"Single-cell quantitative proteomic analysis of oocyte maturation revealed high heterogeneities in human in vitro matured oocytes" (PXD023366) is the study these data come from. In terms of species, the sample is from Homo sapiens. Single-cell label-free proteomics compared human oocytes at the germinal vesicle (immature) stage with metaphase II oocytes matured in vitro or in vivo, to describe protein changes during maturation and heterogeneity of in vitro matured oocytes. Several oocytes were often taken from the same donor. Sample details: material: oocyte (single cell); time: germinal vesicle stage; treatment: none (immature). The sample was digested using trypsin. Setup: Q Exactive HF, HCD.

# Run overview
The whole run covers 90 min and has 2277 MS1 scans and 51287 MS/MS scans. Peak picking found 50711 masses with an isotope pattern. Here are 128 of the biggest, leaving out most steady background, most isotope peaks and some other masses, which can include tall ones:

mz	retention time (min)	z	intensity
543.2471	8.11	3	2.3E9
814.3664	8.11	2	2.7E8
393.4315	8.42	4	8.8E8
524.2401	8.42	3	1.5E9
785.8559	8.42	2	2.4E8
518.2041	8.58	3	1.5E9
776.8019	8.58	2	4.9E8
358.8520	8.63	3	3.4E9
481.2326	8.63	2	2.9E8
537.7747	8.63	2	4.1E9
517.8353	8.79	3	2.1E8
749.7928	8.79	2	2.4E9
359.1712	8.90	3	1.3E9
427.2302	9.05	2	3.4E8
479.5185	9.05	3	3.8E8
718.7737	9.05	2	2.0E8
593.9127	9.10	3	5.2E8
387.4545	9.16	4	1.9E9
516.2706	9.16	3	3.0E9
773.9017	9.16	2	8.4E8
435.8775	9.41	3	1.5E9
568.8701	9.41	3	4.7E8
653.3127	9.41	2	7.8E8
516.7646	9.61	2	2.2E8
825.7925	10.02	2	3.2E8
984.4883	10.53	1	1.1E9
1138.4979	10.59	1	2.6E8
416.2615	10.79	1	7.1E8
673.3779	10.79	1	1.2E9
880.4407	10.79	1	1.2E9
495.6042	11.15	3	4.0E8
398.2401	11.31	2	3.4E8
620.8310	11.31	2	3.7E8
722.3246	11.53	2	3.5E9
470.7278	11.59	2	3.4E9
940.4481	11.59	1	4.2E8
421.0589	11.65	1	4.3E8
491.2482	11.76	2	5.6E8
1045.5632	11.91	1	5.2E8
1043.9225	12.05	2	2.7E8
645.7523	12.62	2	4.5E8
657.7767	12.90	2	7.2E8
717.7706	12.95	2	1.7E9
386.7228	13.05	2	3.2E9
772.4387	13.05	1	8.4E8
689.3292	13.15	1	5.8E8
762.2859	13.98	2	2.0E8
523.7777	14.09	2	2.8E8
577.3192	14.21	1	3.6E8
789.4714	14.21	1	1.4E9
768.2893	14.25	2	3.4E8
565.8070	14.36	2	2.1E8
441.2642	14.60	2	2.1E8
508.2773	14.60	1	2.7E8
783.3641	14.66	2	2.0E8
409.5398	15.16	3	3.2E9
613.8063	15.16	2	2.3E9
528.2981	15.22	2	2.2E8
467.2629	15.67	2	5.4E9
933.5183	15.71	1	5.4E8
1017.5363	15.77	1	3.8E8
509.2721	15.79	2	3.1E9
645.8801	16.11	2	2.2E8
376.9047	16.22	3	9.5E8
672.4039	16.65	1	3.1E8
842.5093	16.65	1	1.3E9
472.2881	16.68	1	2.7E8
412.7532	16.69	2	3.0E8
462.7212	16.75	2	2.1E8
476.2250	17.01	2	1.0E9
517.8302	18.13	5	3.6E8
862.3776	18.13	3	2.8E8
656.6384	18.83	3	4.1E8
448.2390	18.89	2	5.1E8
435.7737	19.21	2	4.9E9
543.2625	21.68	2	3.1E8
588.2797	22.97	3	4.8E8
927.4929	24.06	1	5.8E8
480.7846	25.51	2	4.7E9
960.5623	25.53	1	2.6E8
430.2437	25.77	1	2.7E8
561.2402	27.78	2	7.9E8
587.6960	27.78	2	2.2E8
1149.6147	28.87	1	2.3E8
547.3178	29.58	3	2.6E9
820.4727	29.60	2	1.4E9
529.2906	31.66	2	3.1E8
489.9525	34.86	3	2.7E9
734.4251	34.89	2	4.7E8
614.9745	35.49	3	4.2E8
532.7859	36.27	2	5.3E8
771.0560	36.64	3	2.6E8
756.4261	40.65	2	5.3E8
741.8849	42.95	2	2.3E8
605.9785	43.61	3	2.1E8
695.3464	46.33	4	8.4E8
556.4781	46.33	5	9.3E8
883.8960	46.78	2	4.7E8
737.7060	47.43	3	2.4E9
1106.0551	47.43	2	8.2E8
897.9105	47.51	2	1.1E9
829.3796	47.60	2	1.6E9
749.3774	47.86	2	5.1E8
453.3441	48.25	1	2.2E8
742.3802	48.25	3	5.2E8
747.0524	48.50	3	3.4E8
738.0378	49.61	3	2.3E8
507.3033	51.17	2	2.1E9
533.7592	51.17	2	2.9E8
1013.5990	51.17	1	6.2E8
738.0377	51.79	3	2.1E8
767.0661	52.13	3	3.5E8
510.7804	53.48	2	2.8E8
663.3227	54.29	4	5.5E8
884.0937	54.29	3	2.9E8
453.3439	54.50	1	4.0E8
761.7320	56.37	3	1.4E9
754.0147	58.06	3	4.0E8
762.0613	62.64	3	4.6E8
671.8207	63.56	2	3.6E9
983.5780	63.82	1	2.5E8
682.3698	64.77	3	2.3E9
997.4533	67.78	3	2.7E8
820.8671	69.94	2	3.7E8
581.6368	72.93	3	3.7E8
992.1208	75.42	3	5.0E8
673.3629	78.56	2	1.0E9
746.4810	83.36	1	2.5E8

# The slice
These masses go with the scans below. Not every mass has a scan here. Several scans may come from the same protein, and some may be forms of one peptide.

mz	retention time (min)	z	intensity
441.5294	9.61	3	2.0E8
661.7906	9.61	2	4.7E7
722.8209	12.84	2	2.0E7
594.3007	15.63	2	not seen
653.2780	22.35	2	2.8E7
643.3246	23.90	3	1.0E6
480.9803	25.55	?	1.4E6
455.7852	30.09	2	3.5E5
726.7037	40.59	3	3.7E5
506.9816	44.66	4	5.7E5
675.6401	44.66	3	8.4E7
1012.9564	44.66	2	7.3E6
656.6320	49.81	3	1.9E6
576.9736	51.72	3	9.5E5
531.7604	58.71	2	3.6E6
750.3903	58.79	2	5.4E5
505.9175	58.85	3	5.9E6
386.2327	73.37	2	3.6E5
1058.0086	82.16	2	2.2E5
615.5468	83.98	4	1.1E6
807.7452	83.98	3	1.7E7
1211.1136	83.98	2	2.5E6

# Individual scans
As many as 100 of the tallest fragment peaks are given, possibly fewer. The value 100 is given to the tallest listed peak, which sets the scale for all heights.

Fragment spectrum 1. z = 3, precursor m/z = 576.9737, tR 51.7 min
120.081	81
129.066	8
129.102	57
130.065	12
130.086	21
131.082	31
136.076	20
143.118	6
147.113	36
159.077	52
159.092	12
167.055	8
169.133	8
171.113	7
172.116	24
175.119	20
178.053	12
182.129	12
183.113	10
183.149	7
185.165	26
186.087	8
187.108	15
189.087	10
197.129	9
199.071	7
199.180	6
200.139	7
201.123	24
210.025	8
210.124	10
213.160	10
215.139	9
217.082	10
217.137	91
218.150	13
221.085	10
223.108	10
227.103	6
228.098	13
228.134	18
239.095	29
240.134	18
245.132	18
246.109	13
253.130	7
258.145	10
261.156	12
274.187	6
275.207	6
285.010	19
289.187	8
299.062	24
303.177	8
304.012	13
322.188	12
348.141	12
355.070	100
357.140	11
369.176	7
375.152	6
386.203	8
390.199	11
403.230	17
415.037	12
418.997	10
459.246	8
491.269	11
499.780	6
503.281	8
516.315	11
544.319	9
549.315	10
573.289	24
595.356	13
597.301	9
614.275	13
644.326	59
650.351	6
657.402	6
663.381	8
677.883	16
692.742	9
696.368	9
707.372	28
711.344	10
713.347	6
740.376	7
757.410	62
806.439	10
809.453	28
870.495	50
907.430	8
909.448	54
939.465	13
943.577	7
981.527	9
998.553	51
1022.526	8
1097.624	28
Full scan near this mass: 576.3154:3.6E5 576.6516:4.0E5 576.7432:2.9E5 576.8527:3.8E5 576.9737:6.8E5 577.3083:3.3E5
Putative IDs:
1. TGSEGTVVQLLANHFR: 99%
Matched peaks:
- F immonium, 120.081
- y6, 757.410
- y5, 644.326
- b2, 159.077
- y8, 998.553
- y7, 870.495
- a2, 131.082
- y9, 1097.624
- y4, 573.289
- y1, 175.119
- internal GTV-H2O, 240.134
- y12(2+), 677.883
- b3-H2O, 228.098
- b3, 246.109
- b7-H2O, 614.275
- y2, 322.188
- y8-NH3(2+), 491.269
- b4-H2O, 357.140
- internal GTV, 258.145
- y9(2+), 549.315
- y8-NH3, 981.527
- y3, 459.246
- b4, 375.152
- y8(2+), 499.780
- b8-H2O, 713.347

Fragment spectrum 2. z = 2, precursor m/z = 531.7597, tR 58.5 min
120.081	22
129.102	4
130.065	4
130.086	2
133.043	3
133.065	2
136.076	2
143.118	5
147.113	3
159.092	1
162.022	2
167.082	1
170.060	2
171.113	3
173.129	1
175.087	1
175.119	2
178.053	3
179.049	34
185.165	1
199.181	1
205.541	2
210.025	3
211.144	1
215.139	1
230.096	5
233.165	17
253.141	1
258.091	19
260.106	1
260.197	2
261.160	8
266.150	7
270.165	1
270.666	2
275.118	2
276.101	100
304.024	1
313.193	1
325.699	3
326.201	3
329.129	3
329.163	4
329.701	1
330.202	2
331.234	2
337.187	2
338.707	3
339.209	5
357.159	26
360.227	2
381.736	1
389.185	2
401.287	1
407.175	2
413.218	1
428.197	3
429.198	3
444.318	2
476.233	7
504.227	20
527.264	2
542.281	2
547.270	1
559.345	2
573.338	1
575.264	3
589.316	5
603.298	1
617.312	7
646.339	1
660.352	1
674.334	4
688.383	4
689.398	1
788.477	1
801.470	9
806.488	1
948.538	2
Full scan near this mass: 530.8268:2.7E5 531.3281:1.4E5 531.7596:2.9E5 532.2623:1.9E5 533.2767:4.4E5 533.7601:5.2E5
Putative IDs:
1. VAPC[+57.0215]VFIPC[+57.0215]: 99%
Matched peaks:
- y2, 276.101
- y1, 179.049
- internal PC[+57.0215]V, 357.159
- F immonium, 120.081
- internal PC[+57.0215]VF, 504.227
- y2-H2O, 258.091
- internal FI-CO, 233.165
- internal FI, 261.160
- internal PC[+57.0215]VFI, 617.312
- a2, 143.118
- b6, 674.334
- b2, 171.113
- C(cam) immonium, 133.043
- b4, 428.197
- internal APC[+57.0215], 329.129
- internal C[+57.0215]VF, 407.175
- y3, 389.185
- b5, 527.264
- internal VFI, 360.227
- a6, 646.339
- internal C[+57.0215]V, 260.106
- internal IP, 211.144

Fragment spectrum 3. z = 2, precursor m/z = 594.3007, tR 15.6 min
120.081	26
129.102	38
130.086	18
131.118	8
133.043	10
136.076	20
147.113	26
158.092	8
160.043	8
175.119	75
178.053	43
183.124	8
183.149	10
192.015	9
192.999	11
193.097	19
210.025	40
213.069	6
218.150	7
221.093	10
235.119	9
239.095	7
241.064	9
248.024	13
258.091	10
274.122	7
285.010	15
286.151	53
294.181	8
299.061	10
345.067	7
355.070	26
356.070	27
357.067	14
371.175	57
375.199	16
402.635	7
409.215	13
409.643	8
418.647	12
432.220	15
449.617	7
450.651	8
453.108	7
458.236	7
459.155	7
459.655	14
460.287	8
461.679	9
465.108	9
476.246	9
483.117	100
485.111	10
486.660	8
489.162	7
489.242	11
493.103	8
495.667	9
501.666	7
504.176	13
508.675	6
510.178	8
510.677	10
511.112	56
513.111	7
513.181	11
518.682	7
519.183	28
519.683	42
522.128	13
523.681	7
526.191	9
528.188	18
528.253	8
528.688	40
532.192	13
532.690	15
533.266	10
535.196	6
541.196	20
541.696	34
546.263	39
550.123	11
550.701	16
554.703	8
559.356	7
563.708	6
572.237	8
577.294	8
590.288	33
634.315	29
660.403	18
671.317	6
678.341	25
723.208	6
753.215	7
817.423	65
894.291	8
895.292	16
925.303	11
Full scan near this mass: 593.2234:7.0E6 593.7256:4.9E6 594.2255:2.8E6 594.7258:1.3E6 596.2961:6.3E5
Putative IDs:
1. C[+57.0215]PIPSQC[+57.0215]VVK: 85%
Matched peaks:
- y7, 817.423
- b3, 371.175
- y1-H2O, 129.102
- y1, 147.113
- y1-NH3, 130.086
- y7(2+), 409.215
- b2, 258.091
- a1, 133.043

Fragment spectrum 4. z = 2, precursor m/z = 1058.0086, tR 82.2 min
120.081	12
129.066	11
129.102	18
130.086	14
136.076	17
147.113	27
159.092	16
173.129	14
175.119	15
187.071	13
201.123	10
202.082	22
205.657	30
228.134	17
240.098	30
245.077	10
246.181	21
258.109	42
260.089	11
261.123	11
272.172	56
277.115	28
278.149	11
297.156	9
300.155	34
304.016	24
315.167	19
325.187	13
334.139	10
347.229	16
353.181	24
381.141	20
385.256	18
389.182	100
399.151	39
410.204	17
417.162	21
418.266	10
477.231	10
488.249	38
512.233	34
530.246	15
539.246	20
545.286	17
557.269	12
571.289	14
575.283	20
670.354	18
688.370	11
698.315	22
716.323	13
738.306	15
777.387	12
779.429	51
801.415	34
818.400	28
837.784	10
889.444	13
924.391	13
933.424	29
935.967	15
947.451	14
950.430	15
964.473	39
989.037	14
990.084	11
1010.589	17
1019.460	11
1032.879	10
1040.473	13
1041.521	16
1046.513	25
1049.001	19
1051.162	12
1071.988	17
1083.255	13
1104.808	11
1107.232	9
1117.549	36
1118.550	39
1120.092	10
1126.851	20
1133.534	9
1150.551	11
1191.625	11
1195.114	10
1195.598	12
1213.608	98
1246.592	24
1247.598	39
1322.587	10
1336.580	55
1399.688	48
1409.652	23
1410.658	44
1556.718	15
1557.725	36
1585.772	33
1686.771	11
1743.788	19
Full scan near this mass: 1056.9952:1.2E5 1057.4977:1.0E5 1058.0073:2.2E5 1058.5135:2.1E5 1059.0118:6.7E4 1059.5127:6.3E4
Putative IDs:
1. EDATIWWPLSDPTYATVK plus a sodium ion in place of a proton (+21.982 Da), site not determined: 90%
Matched peaks:
- y11, 1213.608
- b11, 1336.580
- y7, 779.429
- y12, 1399.688
- b4-H2O, 399.151
- b5-H2O, 512.233
- y13, 1585.772
- y1, 147.113
- b6-H2O, 698.315
- b4, 417.162
- y2, 246.181
- parent-H2O(2+), 1049.001
- y1-H2O, 129.102
- Y immonium, 136.076
- y3, 347.229
- W immonium, 159.092
- b5, 530.246
- y16(2+), 935.967
- y1-NH3, 130.086
- b6, 716.323
- y11-H2O, 1195.598
- b2, 245.077
- y4, 418.266

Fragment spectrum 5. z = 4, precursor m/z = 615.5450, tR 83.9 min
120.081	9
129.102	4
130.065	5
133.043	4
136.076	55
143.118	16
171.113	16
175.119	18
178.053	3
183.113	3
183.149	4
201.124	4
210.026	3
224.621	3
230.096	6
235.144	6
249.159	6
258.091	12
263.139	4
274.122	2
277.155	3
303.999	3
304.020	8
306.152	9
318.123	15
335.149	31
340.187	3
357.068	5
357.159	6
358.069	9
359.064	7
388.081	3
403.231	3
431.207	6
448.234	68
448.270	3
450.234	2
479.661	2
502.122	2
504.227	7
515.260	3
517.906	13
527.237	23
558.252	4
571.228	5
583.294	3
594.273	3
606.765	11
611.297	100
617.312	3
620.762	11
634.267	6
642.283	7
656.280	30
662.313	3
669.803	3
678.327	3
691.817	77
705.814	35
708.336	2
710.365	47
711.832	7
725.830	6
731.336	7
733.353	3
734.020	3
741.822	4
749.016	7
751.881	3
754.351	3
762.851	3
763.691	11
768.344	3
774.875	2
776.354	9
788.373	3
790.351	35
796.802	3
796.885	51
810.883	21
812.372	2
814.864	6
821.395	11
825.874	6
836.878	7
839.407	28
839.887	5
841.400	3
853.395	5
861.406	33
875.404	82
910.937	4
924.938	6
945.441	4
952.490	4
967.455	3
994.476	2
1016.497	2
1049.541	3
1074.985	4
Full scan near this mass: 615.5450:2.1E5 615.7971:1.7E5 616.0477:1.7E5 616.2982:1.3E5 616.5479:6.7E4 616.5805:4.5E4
Putative IDs: unassigned

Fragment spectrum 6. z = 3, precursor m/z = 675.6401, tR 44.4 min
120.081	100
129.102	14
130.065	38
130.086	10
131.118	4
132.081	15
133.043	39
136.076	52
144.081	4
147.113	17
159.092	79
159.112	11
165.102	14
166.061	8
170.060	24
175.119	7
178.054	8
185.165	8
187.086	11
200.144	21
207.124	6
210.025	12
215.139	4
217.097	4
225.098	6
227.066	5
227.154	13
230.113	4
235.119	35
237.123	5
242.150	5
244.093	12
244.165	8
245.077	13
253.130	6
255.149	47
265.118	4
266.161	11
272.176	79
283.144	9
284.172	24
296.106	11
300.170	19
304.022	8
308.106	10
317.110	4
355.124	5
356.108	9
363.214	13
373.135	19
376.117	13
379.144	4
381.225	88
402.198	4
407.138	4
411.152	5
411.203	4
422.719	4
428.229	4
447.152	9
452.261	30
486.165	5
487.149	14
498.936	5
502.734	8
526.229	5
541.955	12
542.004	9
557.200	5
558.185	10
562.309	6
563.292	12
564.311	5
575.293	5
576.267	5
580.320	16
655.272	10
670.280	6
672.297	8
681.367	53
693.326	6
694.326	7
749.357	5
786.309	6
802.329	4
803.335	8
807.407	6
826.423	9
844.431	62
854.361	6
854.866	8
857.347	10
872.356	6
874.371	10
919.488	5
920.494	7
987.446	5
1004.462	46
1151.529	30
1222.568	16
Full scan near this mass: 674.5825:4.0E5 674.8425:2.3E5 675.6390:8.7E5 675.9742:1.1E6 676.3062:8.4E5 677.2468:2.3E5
Putative IDs:
1. WLQDEMAFC[+57.0215]YTQAPHK: 99%
Matched peaks:
- F immonium, 120.081
- y3, 381.225
- W immonium, 159.092
- a2, 272.176
- y7, 844.431
- y6, 681.367
- Y immonium, 136.076
- y8, 1004.462
- C(cam) immonium, 133.043
- internal PH, 235.119
- y9, 1151.529
- y4, 452.261
- y2, 284.172
- b2, 300.170
- internal QDE, 373.135
- y1, 147.113
- y10, 1222.568
- y5, 580.320
- y1-H2O, 129.102
- internal DEM, 376.117
- y3-H2O, 363.214
- internal DE, 245.077
- y5-NH3, 563.292
- internal QD, 244.093
- y2-H2O, 266.161
- b7-NH3, 857.347
- b5-NH3, 655.272
- b7, 874.371
- y1-NH3, 130.086
- internal FC[+57.0215], 308.106
- y7-H2O, 826.423
- internal DEMA, 447.152
- b5, 672.297
- y8(2+), 502.734
- b6, 803.335
- y14-NH3(2+), 854.866
- internal PH-CO, 207.124
- y14-H2O(2+), 854.361
- b6-NH3, 786.309
- internal DE-H2O, 227.066
- internal YT-CO, 237.123
- internal QDE-H2O, 355.124
- internal LQ, 242.150
- b4-NH3, 526.229
- y9(2+), 576.267
- internal TQ, 230.113
- internal AFC[+57.0215], 379.144
- internal YT, 265.118
- b3-NH3, 411.203
- b3, 428.229
- y7(2+), 422.719

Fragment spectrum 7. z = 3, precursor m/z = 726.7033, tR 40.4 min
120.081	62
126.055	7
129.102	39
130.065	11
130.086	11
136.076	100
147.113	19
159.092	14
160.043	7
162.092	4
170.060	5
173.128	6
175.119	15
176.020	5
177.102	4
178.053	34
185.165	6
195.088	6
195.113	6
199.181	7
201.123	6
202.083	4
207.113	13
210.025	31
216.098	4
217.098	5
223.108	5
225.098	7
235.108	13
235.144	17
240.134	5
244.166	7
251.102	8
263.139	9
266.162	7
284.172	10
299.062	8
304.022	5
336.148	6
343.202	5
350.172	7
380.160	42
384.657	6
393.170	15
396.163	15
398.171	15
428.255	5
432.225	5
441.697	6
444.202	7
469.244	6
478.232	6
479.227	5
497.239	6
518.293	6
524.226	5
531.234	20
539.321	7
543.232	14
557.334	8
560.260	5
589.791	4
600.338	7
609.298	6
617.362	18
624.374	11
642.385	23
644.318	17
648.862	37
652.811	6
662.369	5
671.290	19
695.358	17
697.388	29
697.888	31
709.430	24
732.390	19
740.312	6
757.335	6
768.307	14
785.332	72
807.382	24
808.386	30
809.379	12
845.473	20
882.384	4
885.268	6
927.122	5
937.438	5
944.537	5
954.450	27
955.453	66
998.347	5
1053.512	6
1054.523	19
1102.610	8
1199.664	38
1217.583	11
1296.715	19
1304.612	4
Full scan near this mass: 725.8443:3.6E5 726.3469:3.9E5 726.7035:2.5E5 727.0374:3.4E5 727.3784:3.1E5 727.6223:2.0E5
Putative IDs:
1. HGSNFQNPPPGTVIDVELTR: 99%
Matched peaks:
- b7, 785.332
- F immonium, 120.081
- y11, 1199.664
- y12(2+), 648.862
- y13(2+) 13C, 697.888
- y13(2+), 697.388
- y7, 845.473
- b6, 671.290
- y12, 1296.715
- y6, 732.390
- y5, 617.362
- b4, 396.163
- y1, 175.119
- b7(2+), 393.170
- b5, 543.232
- b7-NH3, 768.307
- y10, 1102.610
- y11(2+), 600.338
- b7-NH3(2+), 384.657
- a7, 757.335
- y4, 518.293
- b2, 195.088
- b6(2+), 336.148
- b8(2+), 441.697
- y8, 944.537
- b8, 882.384

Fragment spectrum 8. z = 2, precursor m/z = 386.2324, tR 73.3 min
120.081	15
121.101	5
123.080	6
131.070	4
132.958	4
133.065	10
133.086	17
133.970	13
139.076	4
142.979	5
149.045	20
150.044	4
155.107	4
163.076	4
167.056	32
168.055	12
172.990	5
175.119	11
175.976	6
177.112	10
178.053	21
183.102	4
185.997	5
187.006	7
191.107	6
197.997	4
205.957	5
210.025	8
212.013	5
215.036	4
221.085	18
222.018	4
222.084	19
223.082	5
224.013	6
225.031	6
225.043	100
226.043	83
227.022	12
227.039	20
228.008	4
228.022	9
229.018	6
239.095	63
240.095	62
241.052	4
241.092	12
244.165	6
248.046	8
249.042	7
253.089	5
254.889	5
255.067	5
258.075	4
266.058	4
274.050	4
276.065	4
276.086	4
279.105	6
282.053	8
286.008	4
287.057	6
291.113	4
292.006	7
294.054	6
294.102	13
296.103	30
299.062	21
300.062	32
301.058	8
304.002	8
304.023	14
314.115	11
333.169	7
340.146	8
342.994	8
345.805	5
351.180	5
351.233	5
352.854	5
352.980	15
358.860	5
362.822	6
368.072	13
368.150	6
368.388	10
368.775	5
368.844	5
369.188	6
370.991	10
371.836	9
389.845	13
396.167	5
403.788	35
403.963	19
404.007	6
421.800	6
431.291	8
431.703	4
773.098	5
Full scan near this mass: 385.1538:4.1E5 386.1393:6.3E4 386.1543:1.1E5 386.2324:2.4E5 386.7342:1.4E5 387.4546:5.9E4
Putative IDs: no reliable match

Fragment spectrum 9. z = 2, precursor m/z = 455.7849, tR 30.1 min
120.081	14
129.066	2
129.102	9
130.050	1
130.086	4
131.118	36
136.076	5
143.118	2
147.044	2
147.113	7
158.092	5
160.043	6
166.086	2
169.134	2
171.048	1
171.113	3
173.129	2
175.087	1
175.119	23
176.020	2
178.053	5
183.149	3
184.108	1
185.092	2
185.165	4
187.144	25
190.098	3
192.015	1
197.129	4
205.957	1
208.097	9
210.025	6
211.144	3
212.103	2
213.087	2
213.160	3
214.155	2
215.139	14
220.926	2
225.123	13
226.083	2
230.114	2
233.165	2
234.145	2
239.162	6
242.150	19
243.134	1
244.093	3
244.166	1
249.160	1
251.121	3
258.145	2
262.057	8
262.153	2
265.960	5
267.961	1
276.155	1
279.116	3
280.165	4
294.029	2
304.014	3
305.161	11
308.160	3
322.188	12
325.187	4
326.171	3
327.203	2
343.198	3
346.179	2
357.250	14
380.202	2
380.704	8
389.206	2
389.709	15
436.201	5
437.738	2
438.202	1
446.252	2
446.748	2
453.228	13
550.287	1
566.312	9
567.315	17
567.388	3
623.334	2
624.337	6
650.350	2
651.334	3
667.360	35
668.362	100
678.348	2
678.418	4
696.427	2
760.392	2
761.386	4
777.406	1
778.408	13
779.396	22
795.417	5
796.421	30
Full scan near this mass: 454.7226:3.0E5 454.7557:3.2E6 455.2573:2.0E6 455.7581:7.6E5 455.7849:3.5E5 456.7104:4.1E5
Putative IDs:
1. TLEPIPLK: 90%
Matched peaks:
- a2, 187.144
- y3, 357.250
- b2, 215.139
- y1-H2O, 129.102
- y1, 147.113
- y6-H2O, 678.418
- y1-NH3, 130.086
- b2-H2O, 197.129
- y5, 567.388
- b3-H2O, 326.171
- y6, 696.427

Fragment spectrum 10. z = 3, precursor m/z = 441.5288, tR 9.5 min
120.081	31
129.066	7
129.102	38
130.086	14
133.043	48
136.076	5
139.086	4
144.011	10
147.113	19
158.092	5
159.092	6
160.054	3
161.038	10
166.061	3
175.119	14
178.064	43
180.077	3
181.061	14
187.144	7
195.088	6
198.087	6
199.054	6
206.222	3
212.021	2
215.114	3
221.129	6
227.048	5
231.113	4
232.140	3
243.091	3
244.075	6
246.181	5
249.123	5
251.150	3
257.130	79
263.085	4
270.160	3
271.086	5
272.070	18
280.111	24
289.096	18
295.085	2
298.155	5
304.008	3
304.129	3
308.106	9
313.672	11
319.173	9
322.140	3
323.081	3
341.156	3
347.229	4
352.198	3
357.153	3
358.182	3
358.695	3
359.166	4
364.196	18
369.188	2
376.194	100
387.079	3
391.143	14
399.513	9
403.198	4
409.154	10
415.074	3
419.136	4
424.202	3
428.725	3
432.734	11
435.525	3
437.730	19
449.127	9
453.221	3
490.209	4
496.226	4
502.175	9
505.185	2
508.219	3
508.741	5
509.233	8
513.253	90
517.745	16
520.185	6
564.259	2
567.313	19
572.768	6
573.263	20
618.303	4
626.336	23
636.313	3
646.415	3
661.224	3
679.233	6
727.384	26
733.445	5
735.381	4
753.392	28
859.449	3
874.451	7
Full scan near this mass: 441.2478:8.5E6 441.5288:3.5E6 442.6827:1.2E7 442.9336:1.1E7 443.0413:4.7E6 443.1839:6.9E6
Putative IDs:
1. C[+57.0215]QC[+57.0215]FTIHGSGR: 99%
Matched peaks:
- y4, 376.194
- y5, 513.253
- y5(2+), 257.130
- a1, 133.043
- F immonium, 120.081
- y7, 727.384
- internal C[+57.0215]F-CO, 280.111
- y6, 626.336
- y10-NH3(2+), 573.263
- y8(2+), 437.730
- b2, 289.096
- b2-NH3, 272.070
- y7(2+), 364.196
- y9(2+), 517.745
- internal C[+57.0215]FT-H2O, 391.143
- y1, 175.119
- y6(2+), 313.672
- internal C[+57.0215]FT, 409.154
- internal C[+57.0215]F, 308.106
- y3, 319.173
- b3, 449.127
- y9-NH3(2+), 509.233
- y8, 874.451
- internal HG, 195.088
- y10-H2O(2+), 572.768
- internal FT-CO, 221.129
- b5-H2O, 679.233
- internal FT, 249.123
- b2-H2O, 271.086
- y9-H2O(2+), 508.741
- y1-NH3, 158.092
- internal FT-H2O, 231.113
- y5-NH3, 496.226
- y4-NH3, 359.166
- y2, 232.140
- parent-H2O(3+), 435.525
- y4-H2O, 358.182
- y8-H2O(2+), 428.725
- internal IH, 251.150
- internal TIH, 352.198
- y2-NH3, 215.114
Probably co-isolated: KWGYTVK, 2+, precursor 441.25. Ions: y1 147.113, y2 246.181, y3 347.229, y5 567.313, b5 636.313, b6 735.381, y6 753.392

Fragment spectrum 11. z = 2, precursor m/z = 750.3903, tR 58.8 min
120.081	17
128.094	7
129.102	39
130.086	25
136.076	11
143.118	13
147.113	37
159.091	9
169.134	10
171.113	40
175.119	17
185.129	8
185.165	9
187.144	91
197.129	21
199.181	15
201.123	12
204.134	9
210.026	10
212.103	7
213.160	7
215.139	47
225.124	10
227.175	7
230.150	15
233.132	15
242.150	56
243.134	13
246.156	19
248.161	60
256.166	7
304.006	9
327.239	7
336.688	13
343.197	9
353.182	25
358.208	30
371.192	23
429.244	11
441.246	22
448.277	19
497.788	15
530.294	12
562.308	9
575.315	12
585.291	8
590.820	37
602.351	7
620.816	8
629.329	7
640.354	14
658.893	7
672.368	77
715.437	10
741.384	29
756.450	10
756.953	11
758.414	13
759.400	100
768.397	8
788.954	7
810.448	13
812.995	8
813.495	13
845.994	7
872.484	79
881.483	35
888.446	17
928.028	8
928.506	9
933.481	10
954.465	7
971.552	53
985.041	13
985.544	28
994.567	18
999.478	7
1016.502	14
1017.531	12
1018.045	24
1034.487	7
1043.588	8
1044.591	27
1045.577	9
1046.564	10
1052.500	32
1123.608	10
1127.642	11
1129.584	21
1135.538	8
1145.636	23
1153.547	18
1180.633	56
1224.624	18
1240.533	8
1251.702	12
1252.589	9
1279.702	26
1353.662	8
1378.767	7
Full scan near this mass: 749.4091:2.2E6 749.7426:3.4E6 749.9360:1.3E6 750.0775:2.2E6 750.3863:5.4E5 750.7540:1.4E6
Putative IDs:
1. ELQLQGFVDTVTK plus a sodium ion in place of a proton (+21.982 Da), site not determined: 90%
Matched peaks:
- y2, 248.161
- a2, 215.139
- y1-H2O, 129.102
- y1, 147.113
- b9, 1052.500
- parent-H2O(2+), 741.384
- y1-NH3, 130.086
- b3-H2O, 353.182
- b3, 371.192
- y10, 1129.584
- y4, 448.277
- b10, 1153.547
- F immonium, 120.081
- y8, 888.446
- y2-H2O, 230.150
- y9, 1016.502
- b2, 243.134
- b2-H2O, 225.124
- a3, 343.197
- b12, 1353.662
- y5, 585.291
- b10-H2O, 1135.538
- y11-NH3(2+), 620.816
- y11(2+), 629.329
- y9-NH3, 999.478
- b9-H2O, 1034.487

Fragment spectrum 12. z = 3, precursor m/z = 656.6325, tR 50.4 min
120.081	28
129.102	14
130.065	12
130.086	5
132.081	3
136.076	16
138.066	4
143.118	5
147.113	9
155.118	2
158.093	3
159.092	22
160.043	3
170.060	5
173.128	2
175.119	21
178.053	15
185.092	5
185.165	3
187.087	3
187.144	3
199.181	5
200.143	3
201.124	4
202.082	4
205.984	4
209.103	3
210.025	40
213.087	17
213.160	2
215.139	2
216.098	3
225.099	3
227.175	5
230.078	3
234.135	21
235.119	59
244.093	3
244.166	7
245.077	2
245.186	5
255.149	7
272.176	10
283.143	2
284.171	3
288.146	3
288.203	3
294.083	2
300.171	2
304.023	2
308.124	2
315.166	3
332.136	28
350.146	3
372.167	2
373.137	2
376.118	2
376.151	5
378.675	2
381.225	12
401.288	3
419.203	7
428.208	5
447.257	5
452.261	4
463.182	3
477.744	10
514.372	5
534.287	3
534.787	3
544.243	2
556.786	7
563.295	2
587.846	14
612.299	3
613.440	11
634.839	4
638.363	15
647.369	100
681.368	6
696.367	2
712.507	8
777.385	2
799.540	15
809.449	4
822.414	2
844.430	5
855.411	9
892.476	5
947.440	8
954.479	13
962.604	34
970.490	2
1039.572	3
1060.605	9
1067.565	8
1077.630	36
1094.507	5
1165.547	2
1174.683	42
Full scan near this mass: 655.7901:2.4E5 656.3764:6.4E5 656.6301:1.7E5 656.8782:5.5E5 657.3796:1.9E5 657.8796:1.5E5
Relative to scan 6, this peptide measures about 57.02 Da lighter. Recurring here: that scan's b2, y1, y2, y3, y4, y6 and y7. Moved by the same mass: that scan's y8 to 947.440, y9 to 1094.507, y10 to 1165.547.
Putative IDs:
1. WLQDEMAFCYTQAPHK: 99%
Matched peaks:
- F immonium, 120.081
- W immonium, 159.092
- Y immonium, 136.076
- y1-H2O, 129.102
- y3, 381.225
- a2, 272.176
- y1, 147.113
- y8, 947.440
- y6, 681.368
- y1-NH3, 130.086
- y9, 1094.507
- y7, 844.430
- y4, 452.261
- y2, 284.171
- y5-NH3, 563.295
- b2, 300.171
- y10, 1165.547

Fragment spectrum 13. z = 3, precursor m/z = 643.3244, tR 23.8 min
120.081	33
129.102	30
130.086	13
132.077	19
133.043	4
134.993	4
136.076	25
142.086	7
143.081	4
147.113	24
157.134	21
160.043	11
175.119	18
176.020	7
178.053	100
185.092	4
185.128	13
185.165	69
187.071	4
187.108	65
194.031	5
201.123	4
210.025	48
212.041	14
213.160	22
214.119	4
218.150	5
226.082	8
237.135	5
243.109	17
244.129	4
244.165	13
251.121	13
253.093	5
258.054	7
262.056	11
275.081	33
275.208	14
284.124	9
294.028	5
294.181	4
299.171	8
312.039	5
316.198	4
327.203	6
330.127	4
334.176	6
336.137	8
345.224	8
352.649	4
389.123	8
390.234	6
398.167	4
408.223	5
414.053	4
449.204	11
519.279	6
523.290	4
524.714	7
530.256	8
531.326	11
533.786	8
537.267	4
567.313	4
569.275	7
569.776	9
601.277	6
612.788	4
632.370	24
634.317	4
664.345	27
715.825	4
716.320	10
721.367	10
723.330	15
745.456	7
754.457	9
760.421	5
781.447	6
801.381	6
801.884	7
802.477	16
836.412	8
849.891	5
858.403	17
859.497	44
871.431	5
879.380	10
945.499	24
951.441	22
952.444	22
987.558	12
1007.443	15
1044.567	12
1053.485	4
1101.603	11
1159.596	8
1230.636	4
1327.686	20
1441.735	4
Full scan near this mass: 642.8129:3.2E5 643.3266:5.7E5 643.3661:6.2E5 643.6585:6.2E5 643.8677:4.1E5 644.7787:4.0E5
Putative IDs:
1. LVNC[+57.0215]NPADVGQQLEDKK: 99%
Matched peaks:
- a2, 185.165
- y3-NH3(2+), 187.108
- y1-H2O, 129.102
- y12(2+), 664.345
- y8, 945.499
- y1, 147.113
- b2, 213.160
- y12, 1327.686
- y15(2+), 858.403
- y2, 275.208
- y1-NH3, 130.086
- y9, 1044.567
- y13(2+), 721.367
- internal PAD, 284.124
- internal NC[+57.0215]N, 389.123
- y10, 1159.596
- y14(2+) 13C, 801.884
- y3, 390.234
- y14(2+), 801.381
- y4, 519.279
- b5, 601.277
- b3, 327.203
- y15-NH3(2+), 849.891
- y6, 760.421
- y13, 1441.735
- y11, 1230.636
- C(cam) immonium, 133.043
- internal NPAD, 398.167

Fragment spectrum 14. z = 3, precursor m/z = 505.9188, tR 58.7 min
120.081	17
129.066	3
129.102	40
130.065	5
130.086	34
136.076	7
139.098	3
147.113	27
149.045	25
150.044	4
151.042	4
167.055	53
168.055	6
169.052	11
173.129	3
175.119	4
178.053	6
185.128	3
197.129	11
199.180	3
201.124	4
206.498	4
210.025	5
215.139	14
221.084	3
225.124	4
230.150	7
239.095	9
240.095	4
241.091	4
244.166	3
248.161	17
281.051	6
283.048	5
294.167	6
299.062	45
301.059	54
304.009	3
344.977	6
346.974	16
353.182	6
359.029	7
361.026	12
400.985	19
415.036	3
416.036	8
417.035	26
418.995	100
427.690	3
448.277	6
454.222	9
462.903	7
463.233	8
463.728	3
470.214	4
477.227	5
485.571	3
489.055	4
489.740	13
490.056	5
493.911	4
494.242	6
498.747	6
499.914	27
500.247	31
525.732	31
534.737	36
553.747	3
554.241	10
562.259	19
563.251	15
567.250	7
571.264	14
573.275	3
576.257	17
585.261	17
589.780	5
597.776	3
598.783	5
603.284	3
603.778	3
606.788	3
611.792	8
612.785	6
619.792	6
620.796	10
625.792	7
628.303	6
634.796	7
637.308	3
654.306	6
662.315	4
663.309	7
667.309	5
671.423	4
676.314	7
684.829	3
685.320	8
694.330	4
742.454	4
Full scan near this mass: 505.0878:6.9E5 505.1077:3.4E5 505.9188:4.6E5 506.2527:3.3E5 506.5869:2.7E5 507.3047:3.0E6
Putative IDs:
1. ELQLQGFVDTVTK plus a calcium ion in place of two protons (+37.947 Da), site not determined: 40%
Matched peaks:
- y1-H2O, 129.102
- y1-NH3, 130.086
- parent-H2O(3+) 13C, 500.247
- parent-H2O(3+), 499.914
- y1, 147.113
- F immonium, 120.081
- y2, 248.161
- a2, 215.139
- y12(3+), 462.903
- y2-H2O, 230.150
- b3-H2O, 353.182
- y4, 448.277
- y11-H2O(2+), 628.303
- b2-H2O, 225.124
- y11(2+), 637.308
- y10(2+), 573.275

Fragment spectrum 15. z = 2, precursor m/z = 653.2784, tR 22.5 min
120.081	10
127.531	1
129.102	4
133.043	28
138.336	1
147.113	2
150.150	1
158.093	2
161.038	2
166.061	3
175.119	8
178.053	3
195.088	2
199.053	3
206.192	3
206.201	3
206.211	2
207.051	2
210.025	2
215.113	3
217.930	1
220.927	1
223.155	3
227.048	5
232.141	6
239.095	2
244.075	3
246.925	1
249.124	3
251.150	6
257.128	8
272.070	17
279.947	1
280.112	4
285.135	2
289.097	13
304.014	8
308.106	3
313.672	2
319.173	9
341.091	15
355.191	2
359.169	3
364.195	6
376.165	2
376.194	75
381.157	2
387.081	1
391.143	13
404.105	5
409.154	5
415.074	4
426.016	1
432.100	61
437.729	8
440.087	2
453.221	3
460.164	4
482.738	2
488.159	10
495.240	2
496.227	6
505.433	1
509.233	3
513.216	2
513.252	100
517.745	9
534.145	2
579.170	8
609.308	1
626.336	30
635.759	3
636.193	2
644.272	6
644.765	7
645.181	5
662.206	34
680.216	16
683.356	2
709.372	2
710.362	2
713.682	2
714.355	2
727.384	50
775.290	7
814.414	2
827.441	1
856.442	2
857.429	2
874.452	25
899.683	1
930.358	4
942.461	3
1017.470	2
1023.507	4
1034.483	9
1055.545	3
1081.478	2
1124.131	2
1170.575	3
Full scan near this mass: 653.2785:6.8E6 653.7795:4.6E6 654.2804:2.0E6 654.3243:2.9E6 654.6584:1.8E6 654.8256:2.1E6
Compared with scan 10, the neutral mass is about 17.02 Da lighter. Recurring here: that scan's y5(2+), y6, y6(2+), y7, y7(2+), y8, y8(2+) and y9(2+). Moved by the same mass: scan 10's b2 to 272.070, b3 to 432.100.
Putative IDs:
1. C[+57.0215]Q[-17.0265]C[+57.0215]FTIHGSGR: 90%
Matched peaks:
- y5, 513.252
- y4, 376.194
- b3, 432.100
- y7, 727.384
- b5-H2O, 662.206
- y6, 626.336
- a1, 133.043
- y8, 874.452
- b2, 272.070
- b5, 680.216
- internal C[+57.0215]FT-H2O, 391.143
- F immonium, 120.081
- y9(2+), 517.745
- y3, 319.173
- y9, 1034.483
- b4, 579.170
- y8(2+), 437.729
- y5(2+), 257.128
- y1, 175.119
- parent-NH3(2+), 644.765
- b6-H2O, 775.290
- internal IH, 251.150
- parent-H2O(2+), 644.272
- y7(2+), 364.195
- y2, 232.141
- y5-NH3, 496.227
- a3, 404.105
- internal C[+57.0215]FT, 409.154
- b3-NH3, 415.074
- b7, 930.358
- internal C[+57.0215]F-CO, 280.112
- internal C[+57.0215]F, 308.106
- internal FT, 249.124
- internal IH-CO, 223.155
- a2, 244.075
- y4-NH3, 359.169
- y2-NH3, 215.113
- y9-NH3(2+), 509.233
- internal HG, 195.088
- y6(2+), 313.672
- y8-H2O, 856.442
- y8-NH3, 857.429
- y1-NH3, 158.093
- y5-H2O, 495.240
- y7-H2O, 709.372
- y7-NH3, 710.362
- y7-H2O(2+), 355.191
- y6-NH3, 609.308

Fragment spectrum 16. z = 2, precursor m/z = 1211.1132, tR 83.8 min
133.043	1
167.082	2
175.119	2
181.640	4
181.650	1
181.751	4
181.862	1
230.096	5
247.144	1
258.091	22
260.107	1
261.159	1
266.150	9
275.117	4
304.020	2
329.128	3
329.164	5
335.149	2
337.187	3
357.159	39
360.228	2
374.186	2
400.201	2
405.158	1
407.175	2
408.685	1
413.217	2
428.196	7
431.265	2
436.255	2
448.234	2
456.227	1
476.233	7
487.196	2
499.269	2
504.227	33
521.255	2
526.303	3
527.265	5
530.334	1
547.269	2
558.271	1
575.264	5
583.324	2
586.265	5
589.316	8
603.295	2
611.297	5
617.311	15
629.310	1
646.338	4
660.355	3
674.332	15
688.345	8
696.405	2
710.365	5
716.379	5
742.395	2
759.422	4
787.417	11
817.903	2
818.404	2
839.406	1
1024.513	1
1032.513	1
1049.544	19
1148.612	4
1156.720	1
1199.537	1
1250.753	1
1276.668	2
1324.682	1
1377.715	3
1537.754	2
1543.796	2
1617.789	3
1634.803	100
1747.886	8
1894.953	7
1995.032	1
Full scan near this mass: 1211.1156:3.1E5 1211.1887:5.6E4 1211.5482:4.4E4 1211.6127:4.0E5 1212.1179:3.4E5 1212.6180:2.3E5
Compared with scan 2, the neutral mass is about 1358.71 Da heavier. Shared peaks include that scan's b4, b5 and b6. Shifted by that mass: scan 2's y1 to 1537.754 (y12 here), y2 to 1634.803 (y13 here), y3 to 1747.886 (y14 here).
Putative IDs:
1. VAPC[+57.0215]VFIPC[+57.0215]TQVPLEVYLC[+57.0215]R: 99%
Matched peaks:
- y13, 1634.803
- internal PC[+57.0215]V, 357.159
- internal PC[+57.0215]VF, 504.227
- internal PC[+57.0215], 258.091
- y8, 1049.544
- internal PC[+57.0215]VFI, 617.311
- b6, 674.332
- b7, 787.417
- y14, 1747.886
- y15, 1894.953
- b4, 428.196
- b5, 527.265
- y4, 611.297
- y5, 710.365
- internal PC[+57.0215]TQV, 586.265
- internal PC[+57.0215]-CO, 230.096
- y9, 1148.612
- a7, 759.422
- a6, 646.338
- y11, 1377.715
- internal APC[+57.0215], 329.128
- y13-NH3, 1617.789
- internal PC[+57.0215]TQ, 487.196
- y10, 1276.668
- y13(2+) 13C, 818.404
- y3, 448.234
- y12, 1537.754
- y1, 175.119
- y13(2+), 817.903
- a5, 499.269
- y2, 335.149
- internal C[+57.0215]VF, 407.175
- internal VFI, 360.228
- a4, 400.201
- y6, 839.406
- internal C[+57.0215]V, 260.107
- y8-NH3, 1032.513
- internal VF, 247.144
- internal FI, 261.159
- C(cam) immonium, 133.043

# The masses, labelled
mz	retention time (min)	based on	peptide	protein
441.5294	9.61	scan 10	C[+57.0215]QC[+57.0215]FTIHGSGR	PADI6
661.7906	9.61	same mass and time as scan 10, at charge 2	C[+57.0215]QC[+57.0215]FTIHGSGR	PADI6
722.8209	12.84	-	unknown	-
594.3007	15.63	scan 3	C[+57.0215]PIPSQC[+57.0215]VVK	PIWIL3
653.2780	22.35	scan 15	C[+57.0215]Q[-17.0265]C[+57.0215]FTIHGSGR	PADI6
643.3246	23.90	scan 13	LVNC[+57.0215]NPADVGQQLEDKK	PADI6
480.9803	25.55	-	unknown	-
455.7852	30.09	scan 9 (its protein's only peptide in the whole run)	TLEPIPLK	UBXN11 (rests on one peptide)
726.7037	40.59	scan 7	HGSNFQNPPPGTVIDVELTR	PIWIL3
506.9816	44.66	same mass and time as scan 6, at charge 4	WLQDEMAFC[+57.0215]YTQAPHK	PADI6
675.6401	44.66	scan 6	WLQDEMAFC[+57.0215]YTQAPHK	PADI6
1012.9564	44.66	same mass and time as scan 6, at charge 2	WLQDEMAFC[+57.0215]YTQAPHK	PADI6
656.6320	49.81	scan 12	WLQDEMAFCYTQAPHK	PADI6
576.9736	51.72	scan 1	TGSEGTVVQLLANHFR	PIWIL3
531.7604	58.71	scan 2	VAPC[+57.0215]VFIPC[+57.0215]	PADI6
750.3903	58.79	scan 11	ELQLQGFVDTVTK with a sodium ion in place of a proton (+21.982 Da); the site is not settled	PADI6
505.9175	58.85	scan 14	ELQLQGFVDTVTK + a calcium ion in place of two protons (+37.947 Da) (site open) (only a guess)	PADI6, if the peptide is right
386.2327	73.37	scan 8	unknown	-
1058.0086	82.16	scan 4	EDATIWWPLSDPTYATVK, carrying a sodium ion in place of a proton (+21.982 Da) at an undetermined site	PADI6
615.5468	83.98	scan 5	unknown	-
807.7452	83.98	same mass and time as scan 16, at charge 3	VAPC[+57.0215]VFIPC[+57.0215]TQVPLEVYLC[+57.0215]R	PADI6
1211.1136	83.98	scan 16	VAPC[+57.0215]VFIPC[+57.0215]TQVPLEVYLC[+57.0215]R	PADI6

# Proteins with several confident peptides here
- Scans 1, 3 and 7: 3 peptides of Piwi-like protein 3 (PIWIL3, Q7Z3Z3). These scans cover residues 118-133, 602-611 and 773-792 of its 882 residues.
- Scans 2, 4, 6, 10, 11, 12, 13, 15 and 16: 7 peptides of Inactive protein-arginine deiminase type-6 (PADI6, Q6TGC4). These scans cover residues 45-55, 69-86, 160-176, 302-334 and 356-371 of its 694 residues. Scan 14 may belong here too.